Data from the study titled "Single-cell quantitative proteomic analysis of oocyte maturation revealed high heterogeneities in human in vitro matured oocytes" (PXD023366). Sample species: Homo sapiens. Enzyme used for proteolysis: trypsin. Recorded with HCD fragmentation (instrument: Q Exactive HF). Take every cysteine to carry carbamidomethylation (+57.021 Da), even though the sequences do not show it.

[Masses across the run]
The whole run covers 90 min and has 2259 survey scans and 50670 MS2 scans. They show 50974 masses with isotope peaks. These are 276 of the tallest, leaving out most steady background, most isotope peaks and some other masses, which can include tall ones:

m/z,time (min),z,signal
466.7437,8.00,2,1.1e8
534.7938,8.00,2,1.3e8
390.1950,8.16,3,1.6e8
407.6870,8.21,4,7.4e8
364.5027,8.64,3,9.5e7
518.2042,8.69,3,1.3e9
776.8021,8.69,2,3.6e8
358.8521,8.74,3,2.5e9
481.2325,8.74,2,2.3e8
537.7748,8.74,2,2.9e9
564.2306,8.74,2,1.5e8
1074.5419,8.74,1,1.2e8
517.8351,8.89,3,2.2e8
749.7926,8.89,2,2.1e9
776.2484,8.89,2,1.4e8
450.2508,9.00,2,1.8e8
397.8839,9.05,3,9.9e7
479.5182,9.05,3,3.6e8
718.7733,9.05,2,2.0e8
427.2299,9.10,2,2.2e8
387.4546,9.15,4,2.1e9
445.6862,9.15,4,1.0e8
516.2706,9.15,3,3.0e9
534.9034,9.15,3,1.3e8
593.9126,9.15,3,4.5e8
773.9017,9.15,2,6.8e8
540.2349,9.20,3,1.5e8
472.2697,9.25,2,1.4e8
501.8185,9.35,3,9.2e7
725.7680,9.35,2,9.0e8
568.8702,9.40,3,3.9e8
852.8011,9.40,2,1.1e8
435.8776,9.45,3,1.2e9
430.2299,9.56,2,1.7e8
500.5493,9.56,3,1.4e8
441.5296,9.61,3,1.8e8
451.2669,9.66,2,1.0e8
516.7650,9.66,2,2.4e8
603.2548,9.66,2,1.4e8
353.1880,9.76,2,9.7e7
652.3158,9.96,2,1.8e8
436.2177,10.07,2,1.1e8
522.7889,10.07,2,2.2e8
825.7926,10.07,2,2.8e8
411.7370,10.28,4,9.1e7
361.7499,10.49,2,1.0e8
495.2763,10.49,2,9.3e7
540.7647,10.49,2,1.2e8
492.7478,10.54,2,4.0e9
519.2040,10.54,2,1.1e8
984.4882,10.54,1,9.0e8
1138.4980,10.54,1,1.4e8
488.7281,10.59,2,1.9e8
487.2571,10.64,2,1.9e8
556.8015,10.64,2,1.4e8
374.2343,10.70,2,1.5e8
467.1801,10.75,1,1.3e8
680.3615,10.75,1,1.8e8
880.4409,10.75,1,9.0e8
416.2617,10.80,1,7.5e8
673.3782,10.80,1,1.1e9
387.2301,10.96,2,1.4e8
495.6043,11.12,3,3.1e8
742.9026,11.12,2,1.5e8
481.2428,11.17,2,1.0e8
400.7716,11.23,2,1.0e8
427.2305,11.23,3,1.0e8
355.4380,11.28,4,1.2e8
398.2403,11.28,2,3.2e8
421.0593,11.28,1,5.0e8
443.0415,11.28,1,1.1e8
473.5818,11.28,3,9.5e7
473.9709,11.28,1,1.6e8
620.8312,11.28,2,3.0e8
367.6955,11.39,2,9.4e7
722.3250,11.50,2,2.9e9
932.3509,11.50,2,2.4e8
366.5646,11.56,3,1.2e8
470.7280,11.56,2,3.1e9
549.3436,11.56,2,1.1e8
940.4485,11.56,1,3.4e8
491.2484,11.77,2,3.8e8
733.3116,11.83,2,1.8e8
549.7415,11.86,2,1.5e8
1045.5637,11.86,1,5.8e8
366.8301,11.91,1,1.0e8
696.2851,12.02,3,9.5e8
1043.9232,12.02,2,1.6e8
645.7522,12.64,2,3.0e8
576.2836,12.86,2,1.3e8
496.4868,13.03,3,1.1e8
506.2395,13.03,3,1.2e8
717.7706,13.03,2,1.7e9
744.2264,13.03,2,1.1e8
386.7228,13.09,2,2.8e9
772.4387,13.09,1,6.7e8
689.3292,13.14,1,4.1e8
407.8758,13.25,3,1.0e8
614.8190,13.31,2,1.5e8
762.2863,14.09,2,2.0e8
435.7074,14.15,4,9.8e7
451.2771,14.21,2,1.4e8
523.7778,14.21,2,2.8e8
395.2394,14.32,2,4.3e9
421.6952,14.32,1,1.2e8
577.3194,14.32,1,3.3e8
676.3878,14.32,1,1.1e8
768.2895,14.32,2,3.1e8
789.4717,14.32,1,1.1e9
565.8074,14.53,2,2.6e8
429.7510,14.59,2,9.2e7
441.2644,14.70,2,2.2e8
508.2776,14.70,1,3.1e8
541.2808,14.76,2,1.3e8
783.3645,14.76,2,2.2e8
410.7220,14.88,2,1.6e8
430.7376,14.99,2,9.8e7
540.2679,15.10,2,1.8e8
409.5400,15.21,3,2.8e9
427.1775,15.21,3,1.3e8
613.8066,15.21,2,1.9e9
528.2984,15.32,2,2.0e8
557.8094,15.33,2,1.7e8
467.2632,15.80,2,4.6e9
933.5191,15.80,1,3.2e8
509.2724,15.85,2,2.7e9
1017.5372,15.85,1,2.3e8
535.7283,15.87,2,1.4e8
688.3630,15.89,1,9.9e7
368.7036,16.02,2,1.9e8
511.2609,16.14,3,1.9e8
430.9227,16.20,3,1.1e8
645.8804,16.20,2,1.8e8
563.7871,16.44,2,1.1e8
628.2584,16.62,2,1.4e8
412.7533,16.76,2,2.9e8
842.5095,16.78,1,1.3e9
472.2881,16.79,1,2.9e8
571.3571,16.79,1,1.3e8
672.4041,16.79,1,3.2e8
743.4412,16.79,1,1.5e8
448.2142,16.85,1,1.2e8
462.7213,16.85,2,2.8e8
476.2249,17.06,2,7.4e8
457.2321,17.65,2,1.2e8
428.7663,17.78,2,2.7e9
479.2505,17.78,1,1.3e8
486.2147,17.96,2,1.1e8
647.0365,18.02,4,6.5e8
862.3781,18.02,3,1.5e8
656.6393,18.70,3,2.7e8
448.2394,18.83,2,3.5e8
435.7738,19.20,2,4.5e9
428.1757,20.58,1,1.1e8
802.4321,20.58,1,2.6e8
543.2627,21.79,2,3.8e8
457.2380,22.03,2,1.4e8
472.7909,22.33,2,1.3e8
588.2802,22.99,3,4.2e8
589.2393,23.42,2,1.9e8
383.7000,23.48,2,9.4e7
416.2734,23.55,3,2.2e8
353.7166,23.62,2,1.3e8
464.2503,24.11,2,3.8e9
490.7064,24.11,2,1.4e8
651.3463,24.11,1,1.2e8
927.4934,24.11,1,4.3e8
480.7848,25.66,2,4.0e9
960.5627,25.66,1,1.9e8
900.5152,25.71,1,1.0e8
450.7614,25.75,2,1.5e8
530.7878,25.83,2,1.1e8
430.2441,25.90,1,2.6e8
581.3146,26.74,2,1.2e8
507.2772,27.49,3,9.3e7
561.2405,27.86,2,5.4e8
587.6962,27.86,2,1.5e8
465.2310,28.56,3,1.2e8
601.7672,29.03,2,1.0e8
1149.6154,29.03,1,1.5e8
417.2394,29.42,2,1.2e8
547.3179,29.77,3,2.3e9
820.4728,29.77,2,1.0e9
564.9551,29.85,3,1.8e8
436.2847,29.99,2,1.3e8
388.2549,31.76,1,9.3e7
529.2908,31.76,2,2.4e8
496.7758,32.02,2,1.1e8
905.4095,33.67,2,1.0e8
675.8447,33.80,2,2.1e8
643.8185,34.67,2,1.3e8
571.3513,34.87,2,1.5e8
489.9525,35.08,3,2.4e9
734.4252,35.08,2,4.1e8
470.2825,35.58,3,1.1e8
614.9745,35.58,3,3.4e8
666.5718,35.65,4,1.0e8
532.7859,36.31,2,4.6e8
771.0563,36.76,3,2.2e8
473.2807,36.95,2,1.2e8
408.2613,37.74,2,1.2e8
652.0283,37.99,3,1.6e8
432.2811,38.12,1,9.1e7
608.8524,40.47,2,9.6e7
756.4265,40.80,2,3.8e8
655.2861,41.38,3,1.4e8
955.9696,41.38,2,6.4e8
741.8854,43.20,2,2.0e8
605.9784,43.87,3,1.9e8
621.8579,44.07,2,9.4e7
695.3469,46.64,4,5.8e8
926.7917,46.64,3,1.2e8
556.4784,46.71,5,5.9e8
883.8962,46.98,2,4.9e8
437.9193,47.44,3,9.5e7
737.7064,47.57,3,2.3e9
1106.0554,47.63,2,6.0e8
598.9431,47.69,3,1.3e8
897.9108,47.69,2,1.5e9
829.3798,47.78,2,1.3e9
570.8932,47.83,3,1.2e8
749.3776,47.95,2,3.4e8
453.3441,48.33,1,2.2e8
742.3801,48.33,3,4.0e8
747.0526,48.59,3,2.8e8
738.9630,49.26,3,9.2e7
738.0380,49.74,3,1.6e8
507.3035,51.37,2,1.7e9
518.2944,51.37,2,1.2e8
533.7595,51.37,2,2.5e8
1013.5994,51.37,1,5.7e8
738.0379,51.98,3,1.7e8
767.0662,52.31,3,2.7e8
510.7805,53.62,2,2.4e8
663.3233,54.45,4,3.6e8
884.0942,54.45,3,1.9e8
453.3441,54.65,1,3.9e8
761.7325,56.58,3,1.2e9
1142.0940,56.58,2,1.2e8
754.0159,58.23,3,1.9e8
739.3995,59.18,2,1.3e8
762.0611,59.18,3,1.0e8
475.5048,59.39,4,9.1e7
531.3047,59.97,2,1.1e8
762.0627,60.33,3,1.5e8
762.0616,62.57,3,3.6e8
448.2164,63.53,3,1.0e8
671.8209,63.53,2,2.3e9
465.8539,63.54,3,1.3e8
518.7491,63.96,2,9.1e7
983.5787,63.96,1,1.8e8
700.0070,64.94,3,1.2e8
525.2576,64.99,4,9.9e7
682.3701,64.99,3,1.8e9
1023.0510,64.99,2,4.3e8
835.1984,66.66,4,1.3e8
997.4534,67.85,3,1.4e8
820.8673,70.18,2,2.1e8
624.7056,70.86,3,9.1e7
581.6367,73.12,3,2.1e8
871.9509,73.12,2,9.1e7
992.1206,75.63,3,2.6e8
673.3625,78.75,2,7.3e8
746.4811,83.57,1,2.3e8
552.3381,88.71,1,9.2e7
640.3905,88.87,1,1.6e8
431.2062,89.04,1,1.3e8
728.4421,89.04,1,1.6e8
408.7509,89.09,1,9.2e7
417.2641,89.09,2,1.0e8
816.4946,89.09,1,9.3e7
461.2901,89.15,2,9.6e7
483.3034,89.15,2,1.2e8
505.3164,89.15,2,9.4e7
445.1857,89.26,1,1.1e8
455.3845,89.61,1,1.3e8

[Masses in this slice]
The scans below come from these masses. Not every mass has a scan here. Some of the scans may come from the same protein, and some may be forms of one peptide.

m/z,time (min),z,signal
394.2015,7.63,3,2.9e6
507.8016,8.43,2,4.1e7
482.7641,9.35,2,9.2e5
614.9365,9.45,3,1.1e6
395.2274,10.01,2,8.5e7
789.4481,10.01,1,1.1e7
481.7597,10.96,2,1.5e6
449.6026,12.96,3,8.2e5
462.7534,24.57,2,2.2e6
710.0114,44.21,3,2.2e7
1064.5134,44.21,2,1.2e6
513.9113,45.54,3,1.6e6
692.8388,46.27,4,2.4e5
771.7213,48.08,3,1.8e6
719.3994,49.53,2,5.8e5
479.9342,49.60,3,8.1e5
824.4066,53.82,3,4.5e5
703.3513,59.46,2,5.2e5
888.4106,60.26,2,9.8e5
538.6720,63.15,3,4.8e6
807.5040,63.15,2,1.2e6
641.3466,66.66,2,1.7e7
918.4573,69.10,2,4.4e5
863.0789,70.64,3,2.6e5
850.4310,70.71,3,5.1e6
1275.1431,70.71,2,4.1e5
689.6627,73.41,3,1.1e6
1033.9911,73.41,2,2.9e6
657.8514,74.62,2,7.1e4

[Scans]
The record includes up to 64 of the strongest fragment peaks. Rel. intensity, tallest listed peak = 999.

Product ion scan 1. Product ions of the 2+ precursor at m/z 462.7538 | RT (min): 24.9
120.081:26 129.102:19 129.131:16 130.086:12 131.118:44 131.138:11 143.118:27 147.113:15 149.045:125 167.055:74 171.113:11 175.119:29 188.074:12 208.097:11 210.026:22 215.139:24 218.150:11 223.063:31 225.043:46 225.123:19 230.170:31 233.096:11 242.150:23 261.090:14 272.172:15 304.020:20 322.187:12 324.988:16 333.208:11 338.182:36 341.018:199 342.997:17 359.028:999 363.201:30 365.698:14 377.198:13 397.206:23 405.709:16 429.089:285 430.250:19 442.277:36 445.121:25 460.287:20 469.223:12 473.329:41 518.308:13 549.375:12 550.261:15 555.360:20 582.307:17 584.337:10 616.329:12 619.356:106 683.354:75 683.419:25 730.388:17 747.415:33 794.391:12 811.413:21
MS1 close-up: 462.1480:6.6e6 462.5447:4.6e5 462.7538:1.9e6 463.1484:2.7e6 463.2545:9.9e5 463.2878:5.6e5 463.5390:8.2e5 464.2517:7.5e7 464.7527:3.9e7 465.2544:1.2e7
Assignments:
y5-CH4SO: 619.356
y5: 683.354
y6-CH4SO: 747.415
y1: 175.119
Imm-F: 120.081
y6-H2O 2+: 397.206
b2: 242.150
y6: 811.413
b2-NH3: 225.123
y4: 582.307
y4-CH4SO: 518.308
y6-NH3: 794.391
y2: 322.187
y3: 469.223
Candidate peptides:
- IQTLM[+15.9949]FR: strong

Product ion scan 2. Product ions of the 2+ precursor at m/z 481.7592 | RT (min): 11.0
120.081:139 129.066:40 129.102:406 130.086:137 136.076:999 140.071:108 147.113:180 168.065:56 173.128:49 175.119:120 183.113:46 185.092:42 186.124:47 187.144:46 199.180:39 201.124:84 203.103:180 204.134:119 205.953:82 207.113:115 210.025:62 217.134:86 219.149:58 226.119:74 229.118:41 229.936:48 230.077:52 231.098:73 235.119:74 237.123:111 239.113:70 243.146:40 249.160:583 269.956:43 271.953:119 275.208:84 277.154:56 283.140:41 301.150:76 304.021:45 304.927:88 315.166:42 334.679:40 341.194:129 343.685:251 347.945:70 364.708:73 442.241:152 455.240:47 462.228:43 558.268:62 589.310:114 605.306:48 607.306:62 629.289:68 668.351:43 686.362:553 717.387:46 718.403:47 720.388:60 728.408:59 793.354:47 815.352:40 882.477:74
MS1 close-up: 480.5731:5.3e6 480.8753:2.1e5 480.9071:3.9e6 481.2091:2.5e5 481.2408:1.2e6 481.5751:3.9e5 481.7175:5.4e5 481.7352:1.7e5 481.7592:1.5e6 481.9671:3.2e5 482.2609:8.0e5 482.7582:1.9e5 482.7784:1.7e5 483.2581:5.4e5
Assignments:
Imm-Y: 136.076
a2: 249.160
y6: 686.362
y1-H2O: 129.102
y6 2+: 343.685
y1: 147.113
y4: 442.241
Imm-F: 120.081
y1-NH3: 130.086
y3: 341.194
y2: 204.134
y5: 589.310
internal-TH: 239.113
b2: 277.154
y2-H2O: 186.124
y6-H2O: 668.351
y6-H2O 2+: 334.679
Candidate peptides:
- YIPFTHGK: very strong

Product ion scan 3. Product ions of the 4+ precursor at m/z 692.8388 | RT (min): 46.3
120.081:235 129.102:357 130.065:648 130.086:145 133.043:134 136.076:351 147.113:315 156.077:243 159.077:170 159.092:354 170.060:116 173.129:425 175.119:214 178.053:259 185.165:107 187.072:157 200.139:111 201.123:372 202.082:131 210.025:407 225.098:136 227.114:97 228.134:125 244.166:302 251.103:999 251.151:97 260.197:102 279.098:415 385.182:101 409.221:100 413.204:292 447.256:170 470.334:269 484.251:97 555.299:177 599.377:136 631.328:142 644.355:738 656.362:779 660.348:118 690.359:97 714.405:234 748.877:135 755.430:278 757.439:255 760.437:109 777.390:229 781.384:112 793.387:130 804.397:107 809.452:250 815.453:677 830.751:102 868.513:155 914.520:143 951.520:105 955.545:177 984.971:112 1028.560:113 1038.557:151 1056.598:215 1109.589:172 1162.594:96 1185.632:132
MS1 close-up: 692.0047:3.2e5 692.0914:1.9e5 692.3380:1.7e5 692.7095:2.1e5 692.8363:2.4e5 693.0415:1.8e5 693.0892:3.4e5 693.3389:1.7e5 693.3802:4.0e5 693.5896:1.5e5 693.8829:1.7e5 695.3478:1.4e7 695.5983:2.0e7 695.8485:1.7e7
Assignments:
a2: 251.103
y5: 644.355
b2: 279.098
Imm-Y: 136.076
y6: 757.439
y1: 175.119
y10 2+: 555.299
y10: 1109.589
y9: 1038.557
y13 2+: 748.877
Imm-C(cam): 133.043
y12-NH3 2+: 660.348
y17 2+: 984.971
y14-NH3 2+: 804.397
y8: 951.520
y22 3+: 830.751
internal-IGTH: 409.221
Candidate peptides:
- DYIGTHLSQEQCQVASGHLPCIVR: strong
Looks chimeric with: SLETSLVPLSDPK [z=2] - y1 147.113, b2 201.123, y2 244.166, b6 631.328, y6 656.362, y7 755.430, y8 868.513, y9 955.545, y10 1056.598, y11 1185.632

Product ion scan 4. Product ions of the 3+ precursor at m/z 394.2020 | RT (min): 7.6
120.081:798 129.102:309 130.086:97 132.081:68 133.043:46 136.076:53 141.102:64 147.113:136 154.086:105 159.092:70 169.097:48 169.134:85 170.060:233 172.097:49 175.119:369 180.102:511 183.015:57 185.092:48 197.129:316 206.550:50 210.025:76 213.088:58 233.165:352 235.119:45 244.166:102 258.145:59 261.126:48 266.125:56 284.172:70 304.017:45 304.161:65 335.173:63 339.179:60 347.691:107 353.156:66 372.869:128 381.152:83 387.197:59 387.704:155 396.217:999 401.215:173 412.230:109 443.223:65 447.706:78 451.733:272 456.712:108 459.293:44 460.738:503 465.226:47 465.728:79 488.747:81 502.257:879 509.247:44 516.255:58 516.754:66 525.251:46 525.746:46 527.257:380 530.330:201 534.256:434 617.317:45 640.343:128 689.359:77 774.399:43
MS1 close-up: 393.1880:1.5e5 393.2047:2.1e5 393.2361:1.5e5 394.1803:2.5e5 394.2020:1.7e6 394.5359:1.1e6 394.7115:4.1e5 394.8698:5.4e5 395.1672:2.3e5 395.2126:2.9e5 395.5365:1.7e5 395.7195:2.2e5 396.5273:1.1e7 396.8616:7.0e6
Assignments:
y6 2+: 396.217
y8-CH4SO 2+: 502.257
y7 2+: 460.738
y8 2+: 534.256
y1: 175.119
b2-CH4SO: 197.129
y7-H2O 2+: 451.733
y3: 401.215
y6-NH3 2+: 387.704
precursor-CH4SO 3+: 372.869
y5 2+: 347.691
y2: 304.161
y5-NH3 2+: 339.179
b2: 261.126
y8-NH3 2+: 525.746
y8-H2O 2+: 525.251
internal-PHRPE: 617.317
y6-NH3: 774.399
Candidate peptides:
- LM[+15.9949]EPHRPER: very strong

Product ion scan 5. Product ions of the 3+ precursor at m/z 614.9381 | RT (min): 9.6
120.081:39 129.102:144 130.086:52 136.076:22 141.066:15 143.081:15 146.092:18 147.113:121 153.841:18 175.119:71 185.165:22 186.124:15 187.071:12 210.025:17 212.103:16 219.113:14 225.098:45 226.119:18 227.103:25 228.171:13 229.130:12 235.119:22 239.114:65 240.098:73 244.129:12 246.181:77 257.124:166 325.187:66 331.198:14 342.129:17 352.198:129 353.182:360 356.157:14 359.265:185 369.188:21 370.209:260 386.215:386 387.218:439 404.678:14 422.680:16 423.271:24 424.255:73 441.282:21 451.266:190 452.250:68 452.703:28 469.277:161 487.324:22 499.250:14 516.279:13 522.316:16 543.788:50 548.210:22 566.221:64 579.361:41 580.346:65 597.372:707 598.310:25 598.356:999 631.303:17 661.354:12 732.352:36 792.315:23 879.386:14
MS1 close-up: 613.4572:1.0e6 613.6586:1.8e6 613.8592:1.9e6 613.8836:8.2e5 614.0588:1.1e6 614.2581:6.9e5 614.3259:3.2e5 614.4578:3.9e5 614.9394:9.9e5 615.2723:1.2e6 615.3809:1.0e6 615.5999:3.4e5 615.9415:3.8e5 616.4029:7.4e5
Assignments:
y4-H2O: 370.209
y1-H2O: 129.102
y1: 147.113
b5: 566.221
y1-NH3: 130.086
b2: 225.098
y7: 732.352
b7: 792.315
b5-H2O: 548.210
y6: 631.303
y8: 879.386
y3: 331.198
y5-NH3: 499.250
y5: 516.279
Candidate peptides:
- HSPEDPEATM[+15.9949]TDQGPSK: strong

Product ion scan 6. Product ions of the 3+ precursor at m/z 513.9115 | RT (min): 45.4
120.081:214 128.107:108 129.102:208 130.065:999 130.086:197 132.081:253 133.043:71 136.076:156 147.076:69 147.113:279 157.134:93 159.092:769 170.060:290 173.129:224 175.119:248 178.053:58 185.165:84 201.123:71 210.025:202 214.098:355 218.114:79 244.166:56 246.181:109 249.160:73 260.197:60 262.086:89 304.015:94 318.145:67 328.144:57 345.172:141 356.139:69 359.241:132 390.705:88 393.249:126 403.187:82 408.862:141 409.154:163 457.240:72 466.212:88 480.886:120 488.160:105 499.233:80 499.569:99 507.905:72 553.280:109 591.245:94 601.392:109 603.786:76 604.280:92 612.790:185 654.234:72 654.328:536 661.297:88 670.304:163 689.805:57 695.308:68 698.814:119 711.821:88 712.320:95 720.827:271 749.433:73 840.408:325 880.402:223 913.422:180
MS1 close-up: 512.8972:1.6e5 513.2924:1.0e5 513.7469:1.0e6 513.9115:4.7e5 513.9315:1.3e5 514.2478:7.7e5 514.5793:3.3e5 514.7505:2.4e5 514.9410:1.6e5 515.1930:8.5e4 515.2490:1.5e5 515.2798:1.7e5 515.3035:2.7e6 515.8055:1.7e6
Assignments:
y13 2+: 720.827
y1: 175.119
a2: 173.129
y11 2+: 612.790
y12 2+: 670.304
y11 3+: 408.862
y3: 359.241
y13 3+: 480.886
y13-H2O 2+ 13C: 712.320
y11-NH3 2+: 604.280
y13-H2O 2+: 711.821
y12-H2O 2+: 661.297
y11-H2O 2+: 603.786
precursor-H2O 3+: 507.905
b2: 201.123
y6-NH3: 695.308
Candidate peptides:
- VTDQGVMPLSDALR + a calcium ion in place of two protons (+37.947 Da) (site open): weak

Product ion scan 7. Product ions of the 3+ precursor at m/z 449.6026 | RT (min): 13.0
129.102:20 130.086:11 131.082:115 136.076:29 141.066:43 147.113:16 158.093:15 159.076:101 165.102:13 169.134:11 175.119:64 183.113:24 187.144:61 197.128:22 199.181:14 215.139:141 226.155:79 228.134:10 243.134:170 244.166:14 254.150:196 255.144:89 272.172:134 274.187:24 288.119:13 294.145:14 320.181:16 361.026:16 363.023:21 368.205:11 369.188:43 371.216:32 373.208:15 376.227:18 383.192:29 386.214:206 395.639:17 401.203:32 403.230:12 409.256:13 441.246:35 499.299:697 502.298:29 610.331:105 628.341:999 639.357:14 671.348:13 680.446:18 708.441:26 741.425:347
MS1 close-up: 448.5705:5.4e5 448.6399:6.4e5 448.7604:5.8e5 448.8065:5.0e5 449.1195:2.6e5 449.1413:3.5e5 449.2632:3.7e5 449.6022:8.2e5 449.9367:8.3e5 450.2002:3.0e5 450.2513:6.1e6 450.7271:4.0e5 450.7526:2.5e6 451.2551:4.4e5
Assignments:
y1: 175.119
y4: 502.298
b6: 708.441
y2: 274.187
a6: 680.446
y5 2+: 320.181
y1-NH3: 158.093
a2: 199.181
y5: 639.357
y3: 403.230
Candidate peptides:
- LLREPVHVEVR: strong
Looks chimeric with: GTIEINPR [z=2] - b2 159.076, y2 272.172, y3 386.214, b4 401.203, y4 499.299, y5 628.341, y6 741.425

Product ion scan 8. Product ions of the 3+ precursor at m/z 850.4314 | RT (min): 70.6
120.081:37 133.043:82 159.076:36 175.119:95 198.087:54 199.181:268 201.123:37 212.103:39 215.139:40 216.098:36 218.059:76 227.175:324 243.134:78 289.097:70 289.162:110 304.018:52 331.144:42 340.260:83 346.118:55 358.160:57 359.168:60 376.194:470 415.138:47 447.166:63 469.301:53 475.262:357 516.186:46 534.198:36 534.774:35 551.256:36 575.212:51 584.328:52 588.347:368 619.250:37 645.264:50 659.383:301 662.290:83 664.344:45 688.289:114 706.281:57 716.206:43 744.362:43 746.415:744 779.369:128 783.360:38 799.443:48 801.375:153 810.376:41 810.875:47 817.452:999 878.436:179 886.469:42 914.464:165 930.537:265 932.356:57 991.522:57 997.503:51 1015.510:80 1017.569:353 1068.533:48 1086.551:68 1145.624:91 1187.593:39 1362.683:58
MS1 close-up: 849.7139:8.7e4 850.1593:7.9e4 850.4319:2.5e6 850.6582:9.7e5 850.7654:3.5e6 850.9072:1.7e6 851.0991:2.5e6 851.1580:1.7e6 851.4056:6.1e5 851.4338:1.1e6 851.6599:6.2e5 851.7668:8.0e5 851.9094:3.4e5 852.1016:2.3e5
Assignments:
y8: 817.452
y7: 746.415
y3: 376.194
y5: 588.347
y4: 475.262
y10: 1017.569
b2: 227.175
y6: 659.383
a2: 199.181
y9: 930.537
b8: 914.464
b7: 801.375
y2: 289.162
y1: 175.119
y11: 1145.624
b3: 340.260
Imm-C(cam): 133.043
b9: 1015.510
internal-LE: 243.134
internal-CG: 218.059
internal-CQ: 289.097
b10: 1086.551
internal-TGCQ: 447.166
y3-NH3: 359.168
y13: 1362.683
internal-LED: 358.160
internal-GCQ: 346.118
internal-QS-H2O: 198.087
b4: 469.301
b5: 584.328
b9-H2O: 997.503
y8-H2O: 799.443
b10-H2O: 1068.533
b6: 744.362
a8: 886.469
internal-CGI: 331.144
internal-IT: 215.139
b11: 1187.593
internal-SL: 201.123
internal-QS: 216.098
internal-TG: 159.076
Candidate peptides:
- LILEDCGITATGCQSLASALVSNR: very strong

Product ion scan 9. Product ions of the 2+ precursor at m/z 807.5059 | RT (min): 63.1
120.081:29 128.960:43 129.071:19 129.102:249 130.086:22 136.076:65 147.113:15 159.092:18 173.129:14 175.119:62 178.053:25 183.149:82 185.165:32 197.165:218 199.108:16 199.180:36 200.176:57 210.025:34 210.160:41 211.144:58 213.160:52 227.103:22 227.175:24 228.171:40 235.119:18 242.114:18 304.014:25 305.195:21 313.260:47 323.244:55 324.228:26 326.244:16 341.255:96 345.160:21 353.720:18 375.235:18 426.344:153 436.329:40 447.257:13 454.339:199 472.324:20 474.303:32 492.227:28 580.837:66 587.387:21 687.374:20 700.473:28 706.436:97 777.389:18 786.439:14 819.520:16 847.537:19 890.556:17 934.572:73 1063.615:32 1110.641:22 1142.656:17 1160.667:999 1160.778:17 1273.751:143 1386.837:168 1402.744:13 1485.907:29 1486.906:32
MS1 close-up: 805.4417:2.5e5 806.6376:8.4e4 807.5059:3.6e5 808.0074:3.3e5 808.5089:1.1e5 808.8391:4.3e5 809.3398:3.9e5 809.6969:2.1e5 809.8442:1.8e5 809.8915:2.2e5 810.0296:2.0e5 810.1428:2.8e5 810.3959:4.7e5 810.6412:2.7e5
Assignments:
y10: 1160.667
b4: 454.339
y12: 1386.837
a4: 426.344
y11: 1273.751
b3: 341.255
y8: 934.572
y10 2+: 580.837
y1: 175.119
b2-NH3: 211.144
a2: 200.176
b3-H2O: 323.244
internal-VL: 213.160
a3: 313.260
b2-H2O: 210.160
b2: 228.171
b4-H2O: 436.329
internal-LL-CO: 199.180
internal-VL-CO: 185.165
y9: 1063.615
y4: 474.303
y13 13C: 1486.906
Imm-F: 120.081
y13: 1485.907
y6: 700.473
b3-NH3: 324.228
internal-LL: 227.175
internal-PE: 227.103
y5: 587.387
internal-PESFLI: 687.374
y7: 847.537
y3: 375.235
y10-H2O: 1142.656
internal-VLL: 326.244
internal-PE-CO: 199.108
Candidate peptides:
- KVLLPESFLIVTVR: very strong

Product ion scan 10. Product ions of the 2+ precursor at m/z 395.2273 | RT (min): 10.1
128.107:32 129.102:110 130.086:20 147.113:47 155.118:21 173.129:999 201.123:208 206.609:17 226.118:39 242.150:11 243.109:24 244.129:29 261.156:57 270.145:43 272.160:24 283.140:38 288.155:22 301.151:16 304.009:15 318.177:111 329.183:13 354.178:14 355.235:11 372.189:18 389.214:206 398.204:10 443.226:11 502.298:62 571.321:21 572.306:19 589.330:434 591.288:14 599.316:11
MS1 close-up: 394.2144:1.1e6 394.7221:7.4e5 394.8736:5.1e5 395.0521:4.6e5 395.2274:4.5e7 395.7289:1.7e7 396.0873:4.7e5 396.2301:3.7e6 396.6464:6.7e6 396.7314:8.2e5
Assignments:
a2: 173.129
y6: 589.330
b2: 201.123
y4: 389.214
y3: 318.177
y1-H2O: 129.102
y5: 502.298
y2: 261.156
y1: 147.113
b3-H2O: 270.145
y2-NH3: 244.129
internal-SLA: 272.160
internal-AGN: 243.109
b3: 288.155
y6-H2O: 571.321
y1-NH3: 130.086
y6-NH3: 572.306
y4-NH3: 372.189
y3-NH3: 301.151
internal-SLAG: 329.183
internal-LAG: 242.150
Candidate peptides:
- SLSLAGNK: very strong

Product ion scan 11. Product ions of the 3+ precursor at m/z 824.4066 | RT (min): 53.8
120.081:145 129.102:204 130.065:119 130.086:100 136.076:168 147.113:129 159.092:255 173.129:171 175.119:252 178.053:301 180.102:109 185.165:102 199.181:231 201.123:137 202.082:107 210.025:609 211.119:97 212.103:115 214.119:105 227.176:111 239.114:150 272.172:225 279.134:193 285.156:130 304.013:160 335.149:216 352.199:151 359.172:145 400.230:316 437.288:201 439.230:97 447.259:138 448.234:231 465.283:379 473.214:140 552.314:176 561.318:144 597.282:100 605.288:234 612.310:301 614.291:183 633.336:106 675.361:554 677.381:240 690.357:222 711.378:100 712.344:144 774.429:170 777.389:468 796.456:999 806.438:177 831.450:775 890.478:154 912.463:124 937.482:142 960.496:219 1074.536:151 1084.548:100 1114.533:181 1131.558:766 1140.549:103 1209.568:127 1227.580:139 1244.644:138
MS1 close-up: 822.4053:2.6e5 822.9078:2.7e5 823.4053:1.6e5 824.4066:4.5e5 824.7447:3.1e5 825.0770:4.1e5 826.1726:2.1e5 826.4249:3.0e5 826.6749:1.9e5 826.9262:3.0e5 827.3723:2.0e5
Assignments:
y7: 831.450
y10: 1131.558
y5: 675.361
internal-LTHL: 465.283
y1: 175.119
b11-H2O 2+: 605.288
y3: 448.234
y8: 960.496
y2: 335.149
b11 2+: 614.291
y10-NH3: 1114.533
b5: 552.314
a2: 173.129
y6: 774.429
y9: 1074.536
internal-LTH: 352.199
y4: 561.318
b6: 712.344
b11: 1227.580
y11: 1244.644
b2: 201.123
internal-LGN: 285.156
b11-H2O: 1209.568
b8: 912.463
b10: 1140.549
b4: 439.230
Candidate peptides:
- SLTHLCLSNNSLGNEGVNLLCR: very strong

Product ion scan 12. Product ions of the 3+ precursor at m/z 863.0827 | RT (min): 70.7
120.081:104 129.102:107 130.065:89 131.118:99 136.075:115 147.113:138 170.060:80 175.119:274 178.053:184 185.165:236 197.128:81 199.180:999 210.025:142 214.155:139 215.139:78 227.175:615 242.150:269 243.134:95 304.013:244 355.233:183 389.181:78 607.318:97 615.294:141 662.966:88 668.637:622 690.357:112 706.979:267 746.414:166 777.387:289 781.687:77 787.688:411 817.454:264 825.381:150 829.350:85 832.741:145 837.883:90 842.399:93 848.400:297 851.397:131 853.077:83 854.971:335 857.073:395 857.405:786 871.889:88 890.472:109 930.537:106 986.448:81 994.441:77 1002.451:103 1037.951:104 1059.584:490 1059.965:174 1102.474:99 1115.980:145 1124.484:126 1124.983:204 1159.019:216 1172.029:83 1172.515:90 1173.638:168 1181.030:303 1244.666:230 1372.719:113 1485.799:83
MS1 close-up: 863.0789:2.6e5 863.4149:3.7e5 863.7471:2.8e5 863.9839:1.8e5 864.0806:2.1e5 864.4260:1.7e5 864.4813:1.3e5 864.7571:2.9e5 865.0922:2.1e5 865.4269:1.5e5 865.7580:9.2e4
Assignments:
a2: 199.180
precursor-NH3 3+: 857.405
b2: 227.175
y22 3+: 787.688
precursor-H2O 3+: 857.073
y22 2+: 1181.030
y1: 175.119
y8: 817.454
y20 2+: 1059.965
y7: 746.414
y23 3+: 825.381
y21-NH3 2+: 1115.980
y9: 930.537
y22-NH3 2+: 1172.515
y22-H2O 2+: 1172.029
Candidate peptides:
- LILEDCGITATGCQSLASALVSNR plus a potassium ion in place of a proton (+37.956 Da), site not determined: weak

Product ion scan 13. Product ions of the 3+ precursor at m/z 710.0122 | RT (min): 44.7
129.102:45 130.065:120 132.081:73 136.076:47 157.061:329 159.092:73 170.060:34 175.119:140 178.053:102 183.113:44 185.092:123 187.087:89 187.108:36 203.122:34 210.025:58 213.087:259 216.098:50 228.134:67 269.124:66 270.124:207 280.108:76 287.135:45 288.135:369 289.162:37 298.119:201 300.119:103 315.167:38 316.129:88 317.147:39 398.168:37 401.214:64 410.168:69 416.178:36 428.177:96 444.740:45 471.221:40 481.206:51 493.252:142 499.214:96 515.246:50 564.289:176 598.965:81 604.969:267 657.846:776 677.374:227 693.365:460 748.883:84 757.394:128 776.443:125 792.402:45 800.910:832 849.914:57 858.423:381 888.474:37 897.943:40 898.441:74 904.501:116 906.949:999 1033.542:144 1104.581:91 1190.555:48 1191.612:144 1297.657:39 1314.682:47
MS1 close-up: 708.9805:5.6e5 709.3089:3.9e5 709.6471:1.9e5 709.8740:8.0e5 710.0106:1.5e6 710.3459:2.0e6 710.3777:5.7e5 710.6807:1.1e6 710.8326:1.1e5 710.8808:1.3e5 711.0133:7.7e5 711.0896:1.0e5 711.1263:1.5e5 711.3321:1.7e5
Assignments:
y16 2+: 906.949
y14 2+: 800.910
y11 2+: 657.846
y12 2+: 693.365
y15 2+: 858.423
a2: 288.135
y16 3+: 604.969
internal-PD: 213.087
b2-H2O: 298.119
y1: 175.119
y13 2+: 757.394
internal-PD-CO: 185.092
internal-PDS: 300.119
internal-PDSQ: 428.177
internal-PDSQA: 499.214
b2: 316.129
y13-NH3 2+: 748.883
y16-NH3 2+: 898.441
Imm-W: 159.092
y3: 401.214
y15-NH3 2+: 849.914
internal-SQ: 216.098
y11: 1314.682
y14-NH3 2+: 792.402
y2-NH3: 287.135
y7 2+: 444.740
y16-H2O 2+: 897.943
y11-NH3: 1297.657
y7: 888.474
Candidate peptides:
- EWPDSQAPVTEIMSRPER: very strong

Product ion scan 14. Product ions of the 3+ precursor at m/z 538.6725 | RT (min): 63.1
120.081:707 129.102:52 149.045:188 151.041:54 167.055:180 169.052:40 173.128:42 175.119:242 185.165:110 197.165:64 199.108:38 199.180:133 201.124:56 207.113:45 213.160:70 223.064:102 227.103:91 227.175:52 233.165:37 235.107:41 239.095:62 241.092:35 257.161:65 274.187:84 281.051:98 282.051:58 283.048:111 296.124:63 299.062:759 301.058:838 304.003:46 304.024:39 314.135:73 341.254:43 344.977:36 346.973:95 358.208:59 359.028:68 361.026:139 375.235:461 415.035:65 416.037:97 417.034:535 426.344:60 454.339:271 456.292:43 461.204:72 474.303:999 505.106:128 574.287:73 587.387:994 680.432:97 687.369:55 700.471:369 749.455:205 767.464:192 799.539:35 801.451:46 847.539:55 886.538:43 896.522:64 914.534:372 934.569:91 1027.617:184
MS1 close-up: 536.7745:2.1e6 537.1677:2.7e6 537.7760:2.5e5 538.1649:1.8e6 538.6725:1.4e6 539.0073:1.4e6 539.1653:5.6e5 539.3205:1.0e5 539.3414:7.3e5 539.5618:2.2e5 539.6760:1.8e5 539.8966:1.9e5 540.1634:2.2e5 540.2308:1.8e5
Same neutral mass as scan 9, in a different charge state and at about the same time. The peaks in common include scan 9's b4, y1, y3, y4, y5, y6, y7 and y8.
Assignments:
y4: 474.303
y5: 587.387
Imm-F: 120.081
y3: 375.235
b8: 914.534
y6: 700.471
b4: 454.339
y1: 175.119
b7-H2O: 749.455
b7: 767.464
b9: 1027.617
internal-LL-CO: 199.180
internal-VL-CO: 185.165
b6: 680.432
internal-PE: 227.103
y8: 934.569
y2: 274.187
internal-PESFL: 574.287
internal-PES: 314.135
internal-PESF: 461.204
internal-VL: 213.160
y2-NH3: 257.161
b8-H2O: 896.522
internal-PES-H2O: 296.124
a4: 426.344
y3-NH3: 358.208
internal-VT: 201.124
y7: 847.539
internal-PESFLI: 687.369
internal-LL: 227.175
internal-SF-CO: 207.113
a8: 886.538
y4-H2O: 456.292
b3: 341.254
internal-VT-CO: 173.128
internal-SF: 235.107
internal-PE-CO: 199.108
Candidate peptides:
- KVLLPESFLIVTVR: very strong

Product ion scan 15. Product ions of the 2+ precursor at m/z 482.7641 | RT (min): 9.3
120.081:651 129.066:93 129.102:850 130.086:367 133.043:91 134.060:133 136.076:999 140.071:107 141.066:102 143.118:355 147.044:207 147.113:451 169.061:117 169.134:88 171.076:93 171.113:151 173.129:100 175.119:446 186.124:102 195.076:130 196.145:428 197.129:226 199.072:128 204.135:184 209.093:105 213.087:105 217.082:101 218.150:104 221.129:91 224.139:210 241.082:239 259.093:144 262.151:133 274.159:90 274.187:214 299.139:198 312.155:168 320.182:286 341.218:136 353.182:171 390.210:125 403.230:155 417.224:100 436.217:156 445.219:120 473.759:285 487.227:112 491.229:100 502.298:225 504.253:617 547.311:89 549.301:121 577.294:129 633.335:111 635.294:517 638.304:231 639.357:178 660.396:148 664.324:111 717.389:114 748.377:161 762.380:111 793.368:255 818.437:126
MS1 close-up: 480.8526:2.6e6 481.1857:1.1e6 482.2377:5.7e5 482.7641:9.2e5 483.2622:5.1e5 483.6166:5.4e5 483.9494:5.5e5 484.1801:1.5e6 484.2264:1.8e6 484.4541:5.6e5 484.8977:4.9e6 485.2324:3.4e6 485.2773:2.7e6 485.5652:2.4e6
Relative to scan 7, the neutral mass is about 382.27 Da lighter. Recurring here: scan 7's y1, y2, y3, y4, y5 and y5 2+.
Assignments:
y1: 175.119
y5 2+: 320.182
precursor-H2O 2+: 473.759
y4: 502.298
y2: 274.187
y5: 639.357
y3: 403.230
b4-H2O: 445.219
b2-H2O: 209.093
Candidate peptides:
- EPVHVEVR: very strong

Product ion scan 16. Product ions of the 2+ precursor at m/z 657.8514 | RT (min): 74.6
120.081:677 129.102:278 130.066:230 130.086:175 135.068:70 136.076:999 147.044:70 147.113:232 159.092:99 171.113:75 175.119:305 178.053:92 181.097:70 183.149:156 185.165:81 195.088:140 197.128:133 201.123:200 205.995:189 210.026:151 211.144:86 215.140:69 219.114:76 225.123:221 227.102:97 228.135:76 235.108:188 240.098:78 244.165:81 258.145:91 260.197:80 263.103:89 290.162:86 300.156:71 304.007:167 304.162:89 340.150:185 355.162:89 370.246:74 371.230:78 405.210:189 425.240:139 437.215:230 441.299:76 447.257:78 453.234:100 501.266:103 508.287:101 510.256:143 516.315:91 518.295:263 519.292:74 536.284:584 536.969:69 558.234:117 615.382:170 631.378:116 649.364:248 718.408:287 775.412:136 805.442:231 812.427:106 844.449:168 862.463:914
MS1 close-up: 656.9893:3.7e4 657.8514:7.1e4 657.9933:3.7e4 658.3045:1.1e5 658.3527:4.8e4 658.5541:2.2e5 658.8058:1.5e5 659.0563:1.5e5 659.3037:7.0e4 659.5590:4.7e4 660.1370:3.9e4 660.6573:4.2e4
Assignments:
y8: 862.463
y1: 175.119
y6: 718.408
y4: 518.295
y7: 805.442
b2: 225.123
y3: 405.210
b3: 340.150
y8-H2O: 844.449
b5: 510.256
a4: 425.240
a2: 197.128
y5: 631.378
y4-NH3: 501.266
b4: 453.234
internal-LGS: 258.145
y2: 304.162
Candidate peptides:
- [-17.0265]-QLDLGSSILTER: very strong

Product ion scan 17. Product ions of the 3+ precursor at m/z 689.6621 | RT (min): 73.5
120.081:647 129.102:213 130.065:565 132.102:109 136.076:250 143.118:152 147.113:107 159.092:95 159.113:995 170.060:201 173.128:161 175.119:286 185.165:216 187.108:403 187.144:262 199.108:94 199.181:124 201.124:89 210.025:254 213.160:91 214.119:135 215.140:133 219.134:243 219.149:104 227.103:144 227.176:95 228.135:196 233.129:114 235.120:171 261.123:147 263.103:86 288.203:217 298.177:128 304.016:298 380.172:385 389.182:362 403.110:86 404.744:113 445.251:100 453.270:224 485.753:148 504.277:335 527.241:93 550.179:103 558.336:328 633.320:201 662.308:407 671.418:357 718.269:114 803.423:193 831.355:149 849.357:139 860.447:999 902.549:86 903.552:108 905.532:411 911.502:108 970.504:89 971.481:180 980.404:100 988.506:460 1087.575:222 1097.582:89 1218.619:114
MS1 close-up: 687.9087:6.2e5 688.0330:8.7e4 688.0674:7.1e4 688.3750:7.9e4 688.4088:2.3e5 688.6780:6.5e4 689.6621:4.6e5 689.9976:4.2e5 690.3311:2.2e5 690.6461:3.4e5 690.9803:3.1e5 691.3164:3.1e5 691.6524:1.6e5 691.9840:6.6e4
Assignments:
y8: 860.447
a2: 159.113
Imm-F: 120.081
y9: 988.506
b2: 187.108
y4: 504.277
y1: 175.119
y10: 1087.575
y2: 288.203
y5: 633.320
internal-VQ: 228.135
y7: 803.423
y9-NH3: 971.481
b8-H2O: 831.355
y9-H2O 2+: 485.753
b8: 849.357
b7-H2O: 718.269
y11: 1218.619
b9: 980.404
internal-DGDD: 403.110
internal-FD: 263.103
Candidate peptides:
- SVFDGDDLMVQGLGESELR: very strong

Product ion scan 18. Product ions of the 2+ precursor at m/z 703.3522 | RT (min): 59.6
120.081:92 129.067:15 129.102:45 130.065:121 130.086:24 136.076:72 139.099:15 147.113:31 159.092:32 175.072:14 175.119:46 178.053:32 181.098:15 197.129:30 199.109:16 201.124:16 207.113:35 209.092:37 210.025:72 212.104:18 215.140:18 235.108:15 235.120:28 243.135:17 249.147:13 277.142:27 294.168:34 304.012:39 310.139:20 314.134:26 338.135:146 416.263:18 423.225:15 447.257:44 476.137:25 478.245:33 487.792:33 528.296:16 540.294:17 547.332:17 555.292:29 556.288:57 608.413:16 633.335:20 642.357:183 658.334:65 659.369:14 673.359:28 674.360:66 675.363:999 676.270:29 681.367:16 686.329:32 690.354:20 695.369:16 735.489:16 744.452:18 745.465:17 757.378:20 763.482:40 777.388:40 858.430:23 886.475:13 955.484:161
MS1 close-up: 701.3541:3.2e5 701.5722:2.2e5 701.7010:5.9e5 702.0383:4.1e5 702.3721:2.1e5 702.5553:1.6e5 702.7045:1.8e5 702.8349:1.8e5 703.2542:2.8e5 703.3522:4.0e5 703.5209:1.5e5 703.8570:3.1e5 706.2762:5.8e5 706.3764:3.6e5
Assignments:
y6: 642.357
y9: 955.484
b3: 338.135
y1: 175.119
b2: 209.092
y9 2+: 478.245
internal-PTD: 314.134
y8: 858.430
y7: 757.378
a3: 310.139
y4: 416.263
a2: 181.098
Candidate peptides:
- [-17.0265]-QPELPTDPEGALR: very strong

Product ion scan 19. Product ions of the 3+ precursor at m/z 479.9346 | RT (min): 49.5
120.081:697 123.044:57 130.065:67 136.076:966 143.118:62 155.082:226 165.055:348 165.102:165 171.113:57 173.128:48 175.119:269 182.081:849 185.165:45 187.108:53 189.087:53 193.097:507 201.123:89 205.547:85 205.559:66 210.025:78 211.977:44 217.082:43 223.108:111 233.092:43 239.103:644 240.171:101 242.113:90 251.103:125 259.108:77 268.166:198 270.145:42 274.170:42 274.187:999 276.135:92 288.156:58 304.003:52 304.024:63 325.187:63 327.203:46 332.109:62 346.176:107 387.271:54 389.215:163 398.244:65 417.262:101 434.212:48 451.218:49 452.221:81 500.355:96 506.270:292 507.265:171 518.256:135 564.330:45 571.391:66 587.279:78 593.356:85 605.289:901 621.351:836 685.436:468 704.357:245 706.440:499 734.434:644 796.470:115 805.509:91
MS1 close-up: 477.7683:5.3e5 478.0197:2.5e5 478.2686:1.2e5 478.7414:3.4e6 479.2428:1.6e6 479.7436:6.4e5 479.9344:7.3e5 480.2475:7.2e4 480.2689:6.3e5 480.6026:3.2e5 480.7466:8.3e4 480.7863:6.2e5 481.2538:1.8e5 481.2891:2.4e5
Assignments:
y2: 274.187
y5: 605.289
b5: 621.351
Imm-F: 120.081
b6: 734.434
a6: 706.440
y1: 175.119
y6: 704.357
y3: 389.215
y4: 518.256
b3: 417.262
a5: 593.356
y5-H2O: 587.279
internal-SED: 332.109
b4: 564.330
Candidate peptides:
- RFLFGLVSEDVR: very strong
Looks chimeric with: FQNALLVR [z=2] - b2 276.135, y3 387.271, y4 500.355, y5 571.391, y6 685.436

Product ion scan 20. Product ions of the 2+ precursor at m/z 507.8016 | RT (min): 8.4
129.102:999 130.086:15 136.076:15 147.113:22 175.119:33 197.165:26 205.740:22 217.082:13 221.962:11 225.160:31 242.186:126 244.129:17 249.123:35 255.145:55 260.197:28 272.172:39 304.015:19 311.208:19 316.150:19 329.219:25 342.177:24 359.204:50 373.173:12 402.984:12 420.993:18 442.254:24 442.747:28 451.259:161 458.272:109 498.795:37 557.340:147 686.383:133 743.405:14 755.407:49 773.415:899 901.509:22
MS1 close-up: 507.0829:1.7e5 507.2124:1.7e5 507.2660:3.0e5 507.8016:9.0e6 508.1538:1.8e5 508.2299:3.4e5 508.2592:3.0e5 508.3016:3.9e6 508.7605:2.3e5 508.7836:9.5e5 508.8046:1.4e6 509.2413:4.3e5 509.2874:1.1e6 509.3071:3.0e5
Assignments:
y7: 773.415
y8 2+: 451.259
y6: 686.383
b2: 242.186
y4: 458.272
y2-NH3: 255.145
y3: 359.204
y7-H2O: 755.407
y2: 272.172
precursor-H2O 2+: 498.795
y1: 175.119
b2-NH3: 225.160
y8-NH3 2+: 442.747
b3: 329.219
y3-NH3: 342.177
y8-H2O 2+: 442.254
y8: 901.509
internal-SEV: 316.150
b3-H2O: 311.208
internal-SE: 217.082
Candidate peptides:
- LKSEVVSPR: very strong

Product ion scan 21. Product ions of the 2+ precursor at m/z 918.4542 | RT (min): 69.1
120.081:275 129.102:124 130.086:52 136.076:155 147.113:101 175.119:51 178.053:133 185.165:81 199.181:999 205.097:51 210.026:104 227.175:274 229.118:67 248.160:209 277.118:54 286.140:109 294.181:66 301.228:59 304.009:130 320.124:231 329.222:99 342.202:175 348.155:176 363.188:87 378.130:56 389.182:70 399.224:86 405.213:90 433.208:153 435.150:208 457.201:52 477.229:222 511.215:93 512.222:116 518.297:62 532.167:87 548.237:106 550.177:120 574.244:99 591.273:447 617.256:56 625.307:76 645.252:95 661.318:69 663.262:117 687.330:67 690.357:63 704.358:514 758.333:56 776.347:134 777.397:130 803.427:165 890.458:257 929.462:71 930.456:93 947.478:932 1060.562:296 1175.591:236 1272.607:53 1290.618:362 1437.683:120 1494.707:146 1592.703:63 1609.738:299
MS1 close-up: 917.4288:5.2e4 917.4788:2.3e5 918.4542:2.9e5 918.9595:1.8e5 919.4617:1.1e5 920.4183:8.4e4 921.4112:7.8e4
Assignments:
a2: 199.181
y9: 947.478
y6: 704.358
y5: 591.273
y12: 1290.618
y15: 1609.738
y10: 1060.562
Imm-F: 120.081
b2: 227.175
y8: 890.458
y11: 1175.591
internal-DGF: 320.124
y4: 477.229
y2: 248.160
internal-DGFD: 435.150
b3: 342.202
y7: 803.427
internal-IDGF: 433.208
y14: 1494.707
b7: 776.347
y1-H2O: 129.102
y13: 1437.683
internal-IDG: 286.140
y1: 147.113
y5-NH3: 574.244
y9-NH3: 930.456
y3: 363.188
b4: 399.224
y9-H2O: 929.462
b6: 661.318
y6-NH3: 687.330
internal-ID: 229.118
y15-NH3: 1592.703
b7-H2O: 758.333
internal-FDD: 378.130
y12-H2O: 1272.607
y1-NH3: 130.086
internal-LNND: 457.201
internal-GF: 205.097
Candidate peptides:
- IIDGFDDLGSVLNNDTK: very strong

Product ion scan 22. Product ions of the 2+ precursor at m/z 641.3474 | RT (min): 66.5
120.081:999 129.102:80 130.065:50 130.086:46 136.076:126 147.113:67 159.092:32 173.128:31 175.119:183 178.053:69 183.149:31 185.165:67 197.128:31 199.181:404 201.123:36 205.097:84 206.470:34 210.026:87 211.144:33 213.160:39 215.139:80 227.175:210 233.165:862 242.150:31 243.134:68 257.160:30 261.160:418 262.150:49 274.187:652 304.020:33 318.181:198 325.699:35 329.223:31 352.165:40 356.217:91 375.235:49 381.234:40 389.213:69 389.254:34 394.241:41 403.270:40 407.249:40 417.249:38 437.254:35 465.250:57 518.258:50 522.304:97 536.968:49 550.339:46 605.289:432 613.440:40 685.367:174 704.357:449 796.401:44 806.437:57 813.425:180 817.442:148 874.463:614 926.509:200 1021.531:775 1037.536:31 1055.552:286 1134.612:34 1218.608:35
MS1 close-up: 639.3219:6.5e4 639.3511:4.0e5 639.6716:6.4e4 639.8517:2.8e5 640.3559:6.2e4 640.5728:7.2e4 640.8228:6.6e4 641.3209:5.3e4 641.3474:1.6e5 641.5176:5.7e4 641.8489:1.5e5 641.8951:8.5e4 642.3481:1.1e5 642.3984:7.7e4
Relative to scan 19, the neutral mass is about 156.10 Da lighter. The peaks in common include that scan's y1, y2, y3, y4, y5 and y6. Shifted by that mass: scan 19's b3 to 261.160 (b2 here), b5 to 465.250 (b4 here).
Assignments:
Imm-F: 120.081
a2: 233.165
y9: 1021.531
y2: 274.187
y8: 874.463
y6: 704.357
y5: 605.289
b2: 261.160
internal-LFG: 318.181
y1: 175.119
y7: 817.442
internal-FG: 205.097
y3: 389.213
internal-LV-CO: 185.165
b4: 465.250
y4: 518.258
internal-LV: 213.160
internal-FGLV: 417.249
a4: 437.254
y10: 1134.612
y2-NH3: 257.160
Candidate peptides:
- FLFGLVSEDVR: very strong

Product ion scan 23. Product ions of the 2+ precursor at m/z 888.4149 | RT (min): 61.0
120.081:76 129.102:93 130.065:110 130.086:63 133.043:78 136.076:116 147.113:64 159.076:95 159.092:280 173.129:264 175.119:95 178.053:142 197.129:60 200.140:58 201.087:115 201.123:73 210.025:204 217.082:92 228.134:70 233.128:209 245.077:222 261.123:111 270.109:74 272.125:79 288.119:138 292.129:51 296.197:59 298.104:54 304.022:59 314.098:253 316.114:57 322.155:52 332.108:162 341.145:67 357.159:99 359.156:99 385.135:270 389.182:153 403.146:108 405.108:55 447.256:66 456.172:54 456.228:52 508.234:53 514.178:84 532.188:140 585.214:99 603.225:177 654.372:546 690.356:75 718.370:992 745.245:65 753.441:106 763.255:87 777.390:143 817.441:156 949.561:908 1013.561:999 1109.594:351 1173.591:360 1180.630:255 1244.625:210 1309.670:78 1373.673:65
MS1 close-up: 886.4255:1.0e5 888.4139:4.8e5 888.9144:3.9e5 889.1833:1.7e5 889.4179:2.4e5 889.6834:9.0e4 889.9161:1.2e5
Assignments:
y8: 1013.561
y5: 718.370
y8-CH4SO: 949.561
y5-CH4SO: 654.372
y9: 1173.591
y9-CH4SO: 1109.594
Imm-W: 159.092
b4-H2O: 385.135
y10-CH4SO: 1180.630
b3-H2O: 314.098
b2: 245.077
y10: 1244.625
b6: 603.225
b3: 332.108
y6: 817.441
b5: 532.188
internal-ESA: 288.119
internal-AE: 201.087
b4: 403.146
y6-CH4SO: 753.441
b6-H2O: 585.214
internal-CPV: 357.159
internal-SAEA: 359.156
internal-SA: 159.076
y1: 175.119
a2: 217.082
b7: 763.255
b5-H2O: 514.178
internal-AEA: 272.125
Imm-C(cam): 133.043
y11-CH4SO: 1309.670
internal-ESA-H2O: 270.109
y11: 1373.673
b7-H2O: 745.245
internal-PV: 197.129
internal-PVV: 296.197
y3: 508.234
y2: 322.155
internal-CPVV: 456.228
Candidate peptides:
- DESAEACPVVPLWM[+15.9949]R: very strong

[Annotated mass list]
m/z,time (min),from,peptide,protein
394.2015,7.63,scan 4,LM[+15.9949]EPHRPER,PPM1F
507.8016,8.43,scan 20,LKSEVVSPR,NLRP5
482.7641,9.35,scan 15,EPVHVEVR,ZP1
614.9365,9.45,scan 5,HSPEDPEATM[+15.9949]TDQGPSK,NLRP5
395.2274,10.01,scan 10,SLSLAGNK,NLRP5
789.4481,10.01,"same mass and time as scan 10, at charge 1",SLSLAGNK,NLRP5
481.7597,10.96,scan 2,YIPFTHGK,RER1
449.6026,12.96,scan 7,LLREPVHVEVR,ZP1
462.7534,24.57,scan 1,IQTLM[+15.9949]FR,NLRP5
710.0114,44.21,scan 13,EWPDSQAPVTEIMSRPER,NLRP5
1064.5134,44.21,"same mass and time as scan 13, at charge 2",EWPDSQAPVTEIMSRPER,NLRP5
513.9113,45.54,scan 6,VTDQGVMPLSDALR with a calcium ion in place of two protons (+37.947 Da) (unlocalised) (only a guess),"NLRP5, if the peptide is right"
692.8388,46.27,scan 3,DYIGTHLSQEQCQVASGHLPCIVR,ZP1
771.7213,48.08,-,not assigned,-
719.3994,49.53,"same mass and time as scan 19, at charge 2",RFLFGLVSEDVR,NLRP5
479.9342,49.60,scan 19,RFLFGLVSEDVR,NLRP5
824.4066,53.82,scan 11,SLTHLCLSNNSLGNEGVNLLCR,NLRP5
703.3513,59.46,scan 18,[-17.0265]-QPELPTDPEGALR,PPM1F
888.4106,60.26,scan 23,DESAEACPVVPLWM[+15.9949]R,NLRP5
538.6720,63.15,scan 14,KVLLPESFLIVTVR,NLRP5
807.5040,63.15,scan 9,KVLLPESFLIVTVR,NLRP5
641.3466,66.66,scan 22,FLFGLVSEDVR,NLRP5
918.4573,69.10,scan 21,IIDGFDDLGSVLNNDTK,NLRP5
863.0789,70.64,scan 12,LILEDCGITATGCQSLASALVSNR with a potassium ion in place of a proton (+37.956 Da) (unlocalised) (only a guess),"NLRP5, if the peptide is right"
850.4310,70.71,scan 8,LILEDCGITATGCQSLASALVSNR,NLRP5
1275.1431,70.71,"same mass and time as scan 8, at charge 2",LILEDCGITATGCQSLASALVSNR,NLRP5
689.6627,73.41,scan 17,SVFDGDDLMVQGLGESELR,NLRP5
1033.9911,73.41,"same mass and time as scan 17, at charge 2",SVFDGDDLMVQGLGESELR,NLRP5
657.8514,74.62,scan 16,[-17.0265]-QLDLGSSILTER,NLRP5

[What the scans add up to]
- Scans 1, 5, 8, 9, 10, 11, 13, 14, 16, 17, 19, 20, 21, 22 and 23: 14 peptides of NACHT, LRR and PYD domains-containing protein 5 (NLRP5, P59047). These scans cover residues 149-165, 339-356, 360-376, 397-410, 417-425, 544-562, 635-646, 747-761, 785-796, 812-818, 898-905 and 928-973 of its 1200 residues. Scans 6 and 12 may belong here too.
- Scans 3, 7 and 15: 3 peptides of Zona pellucida sperm-binding protein 1 (ZP1, P60852). These scans cover residues 225-248 and 431-441 of its 638 residues.
- Scans 4 and 18: 2 peptides of Protein phosphatase 1F (PPM1F, P49593). These scans cover residues 220-232 and 288-296 of its 454 residues.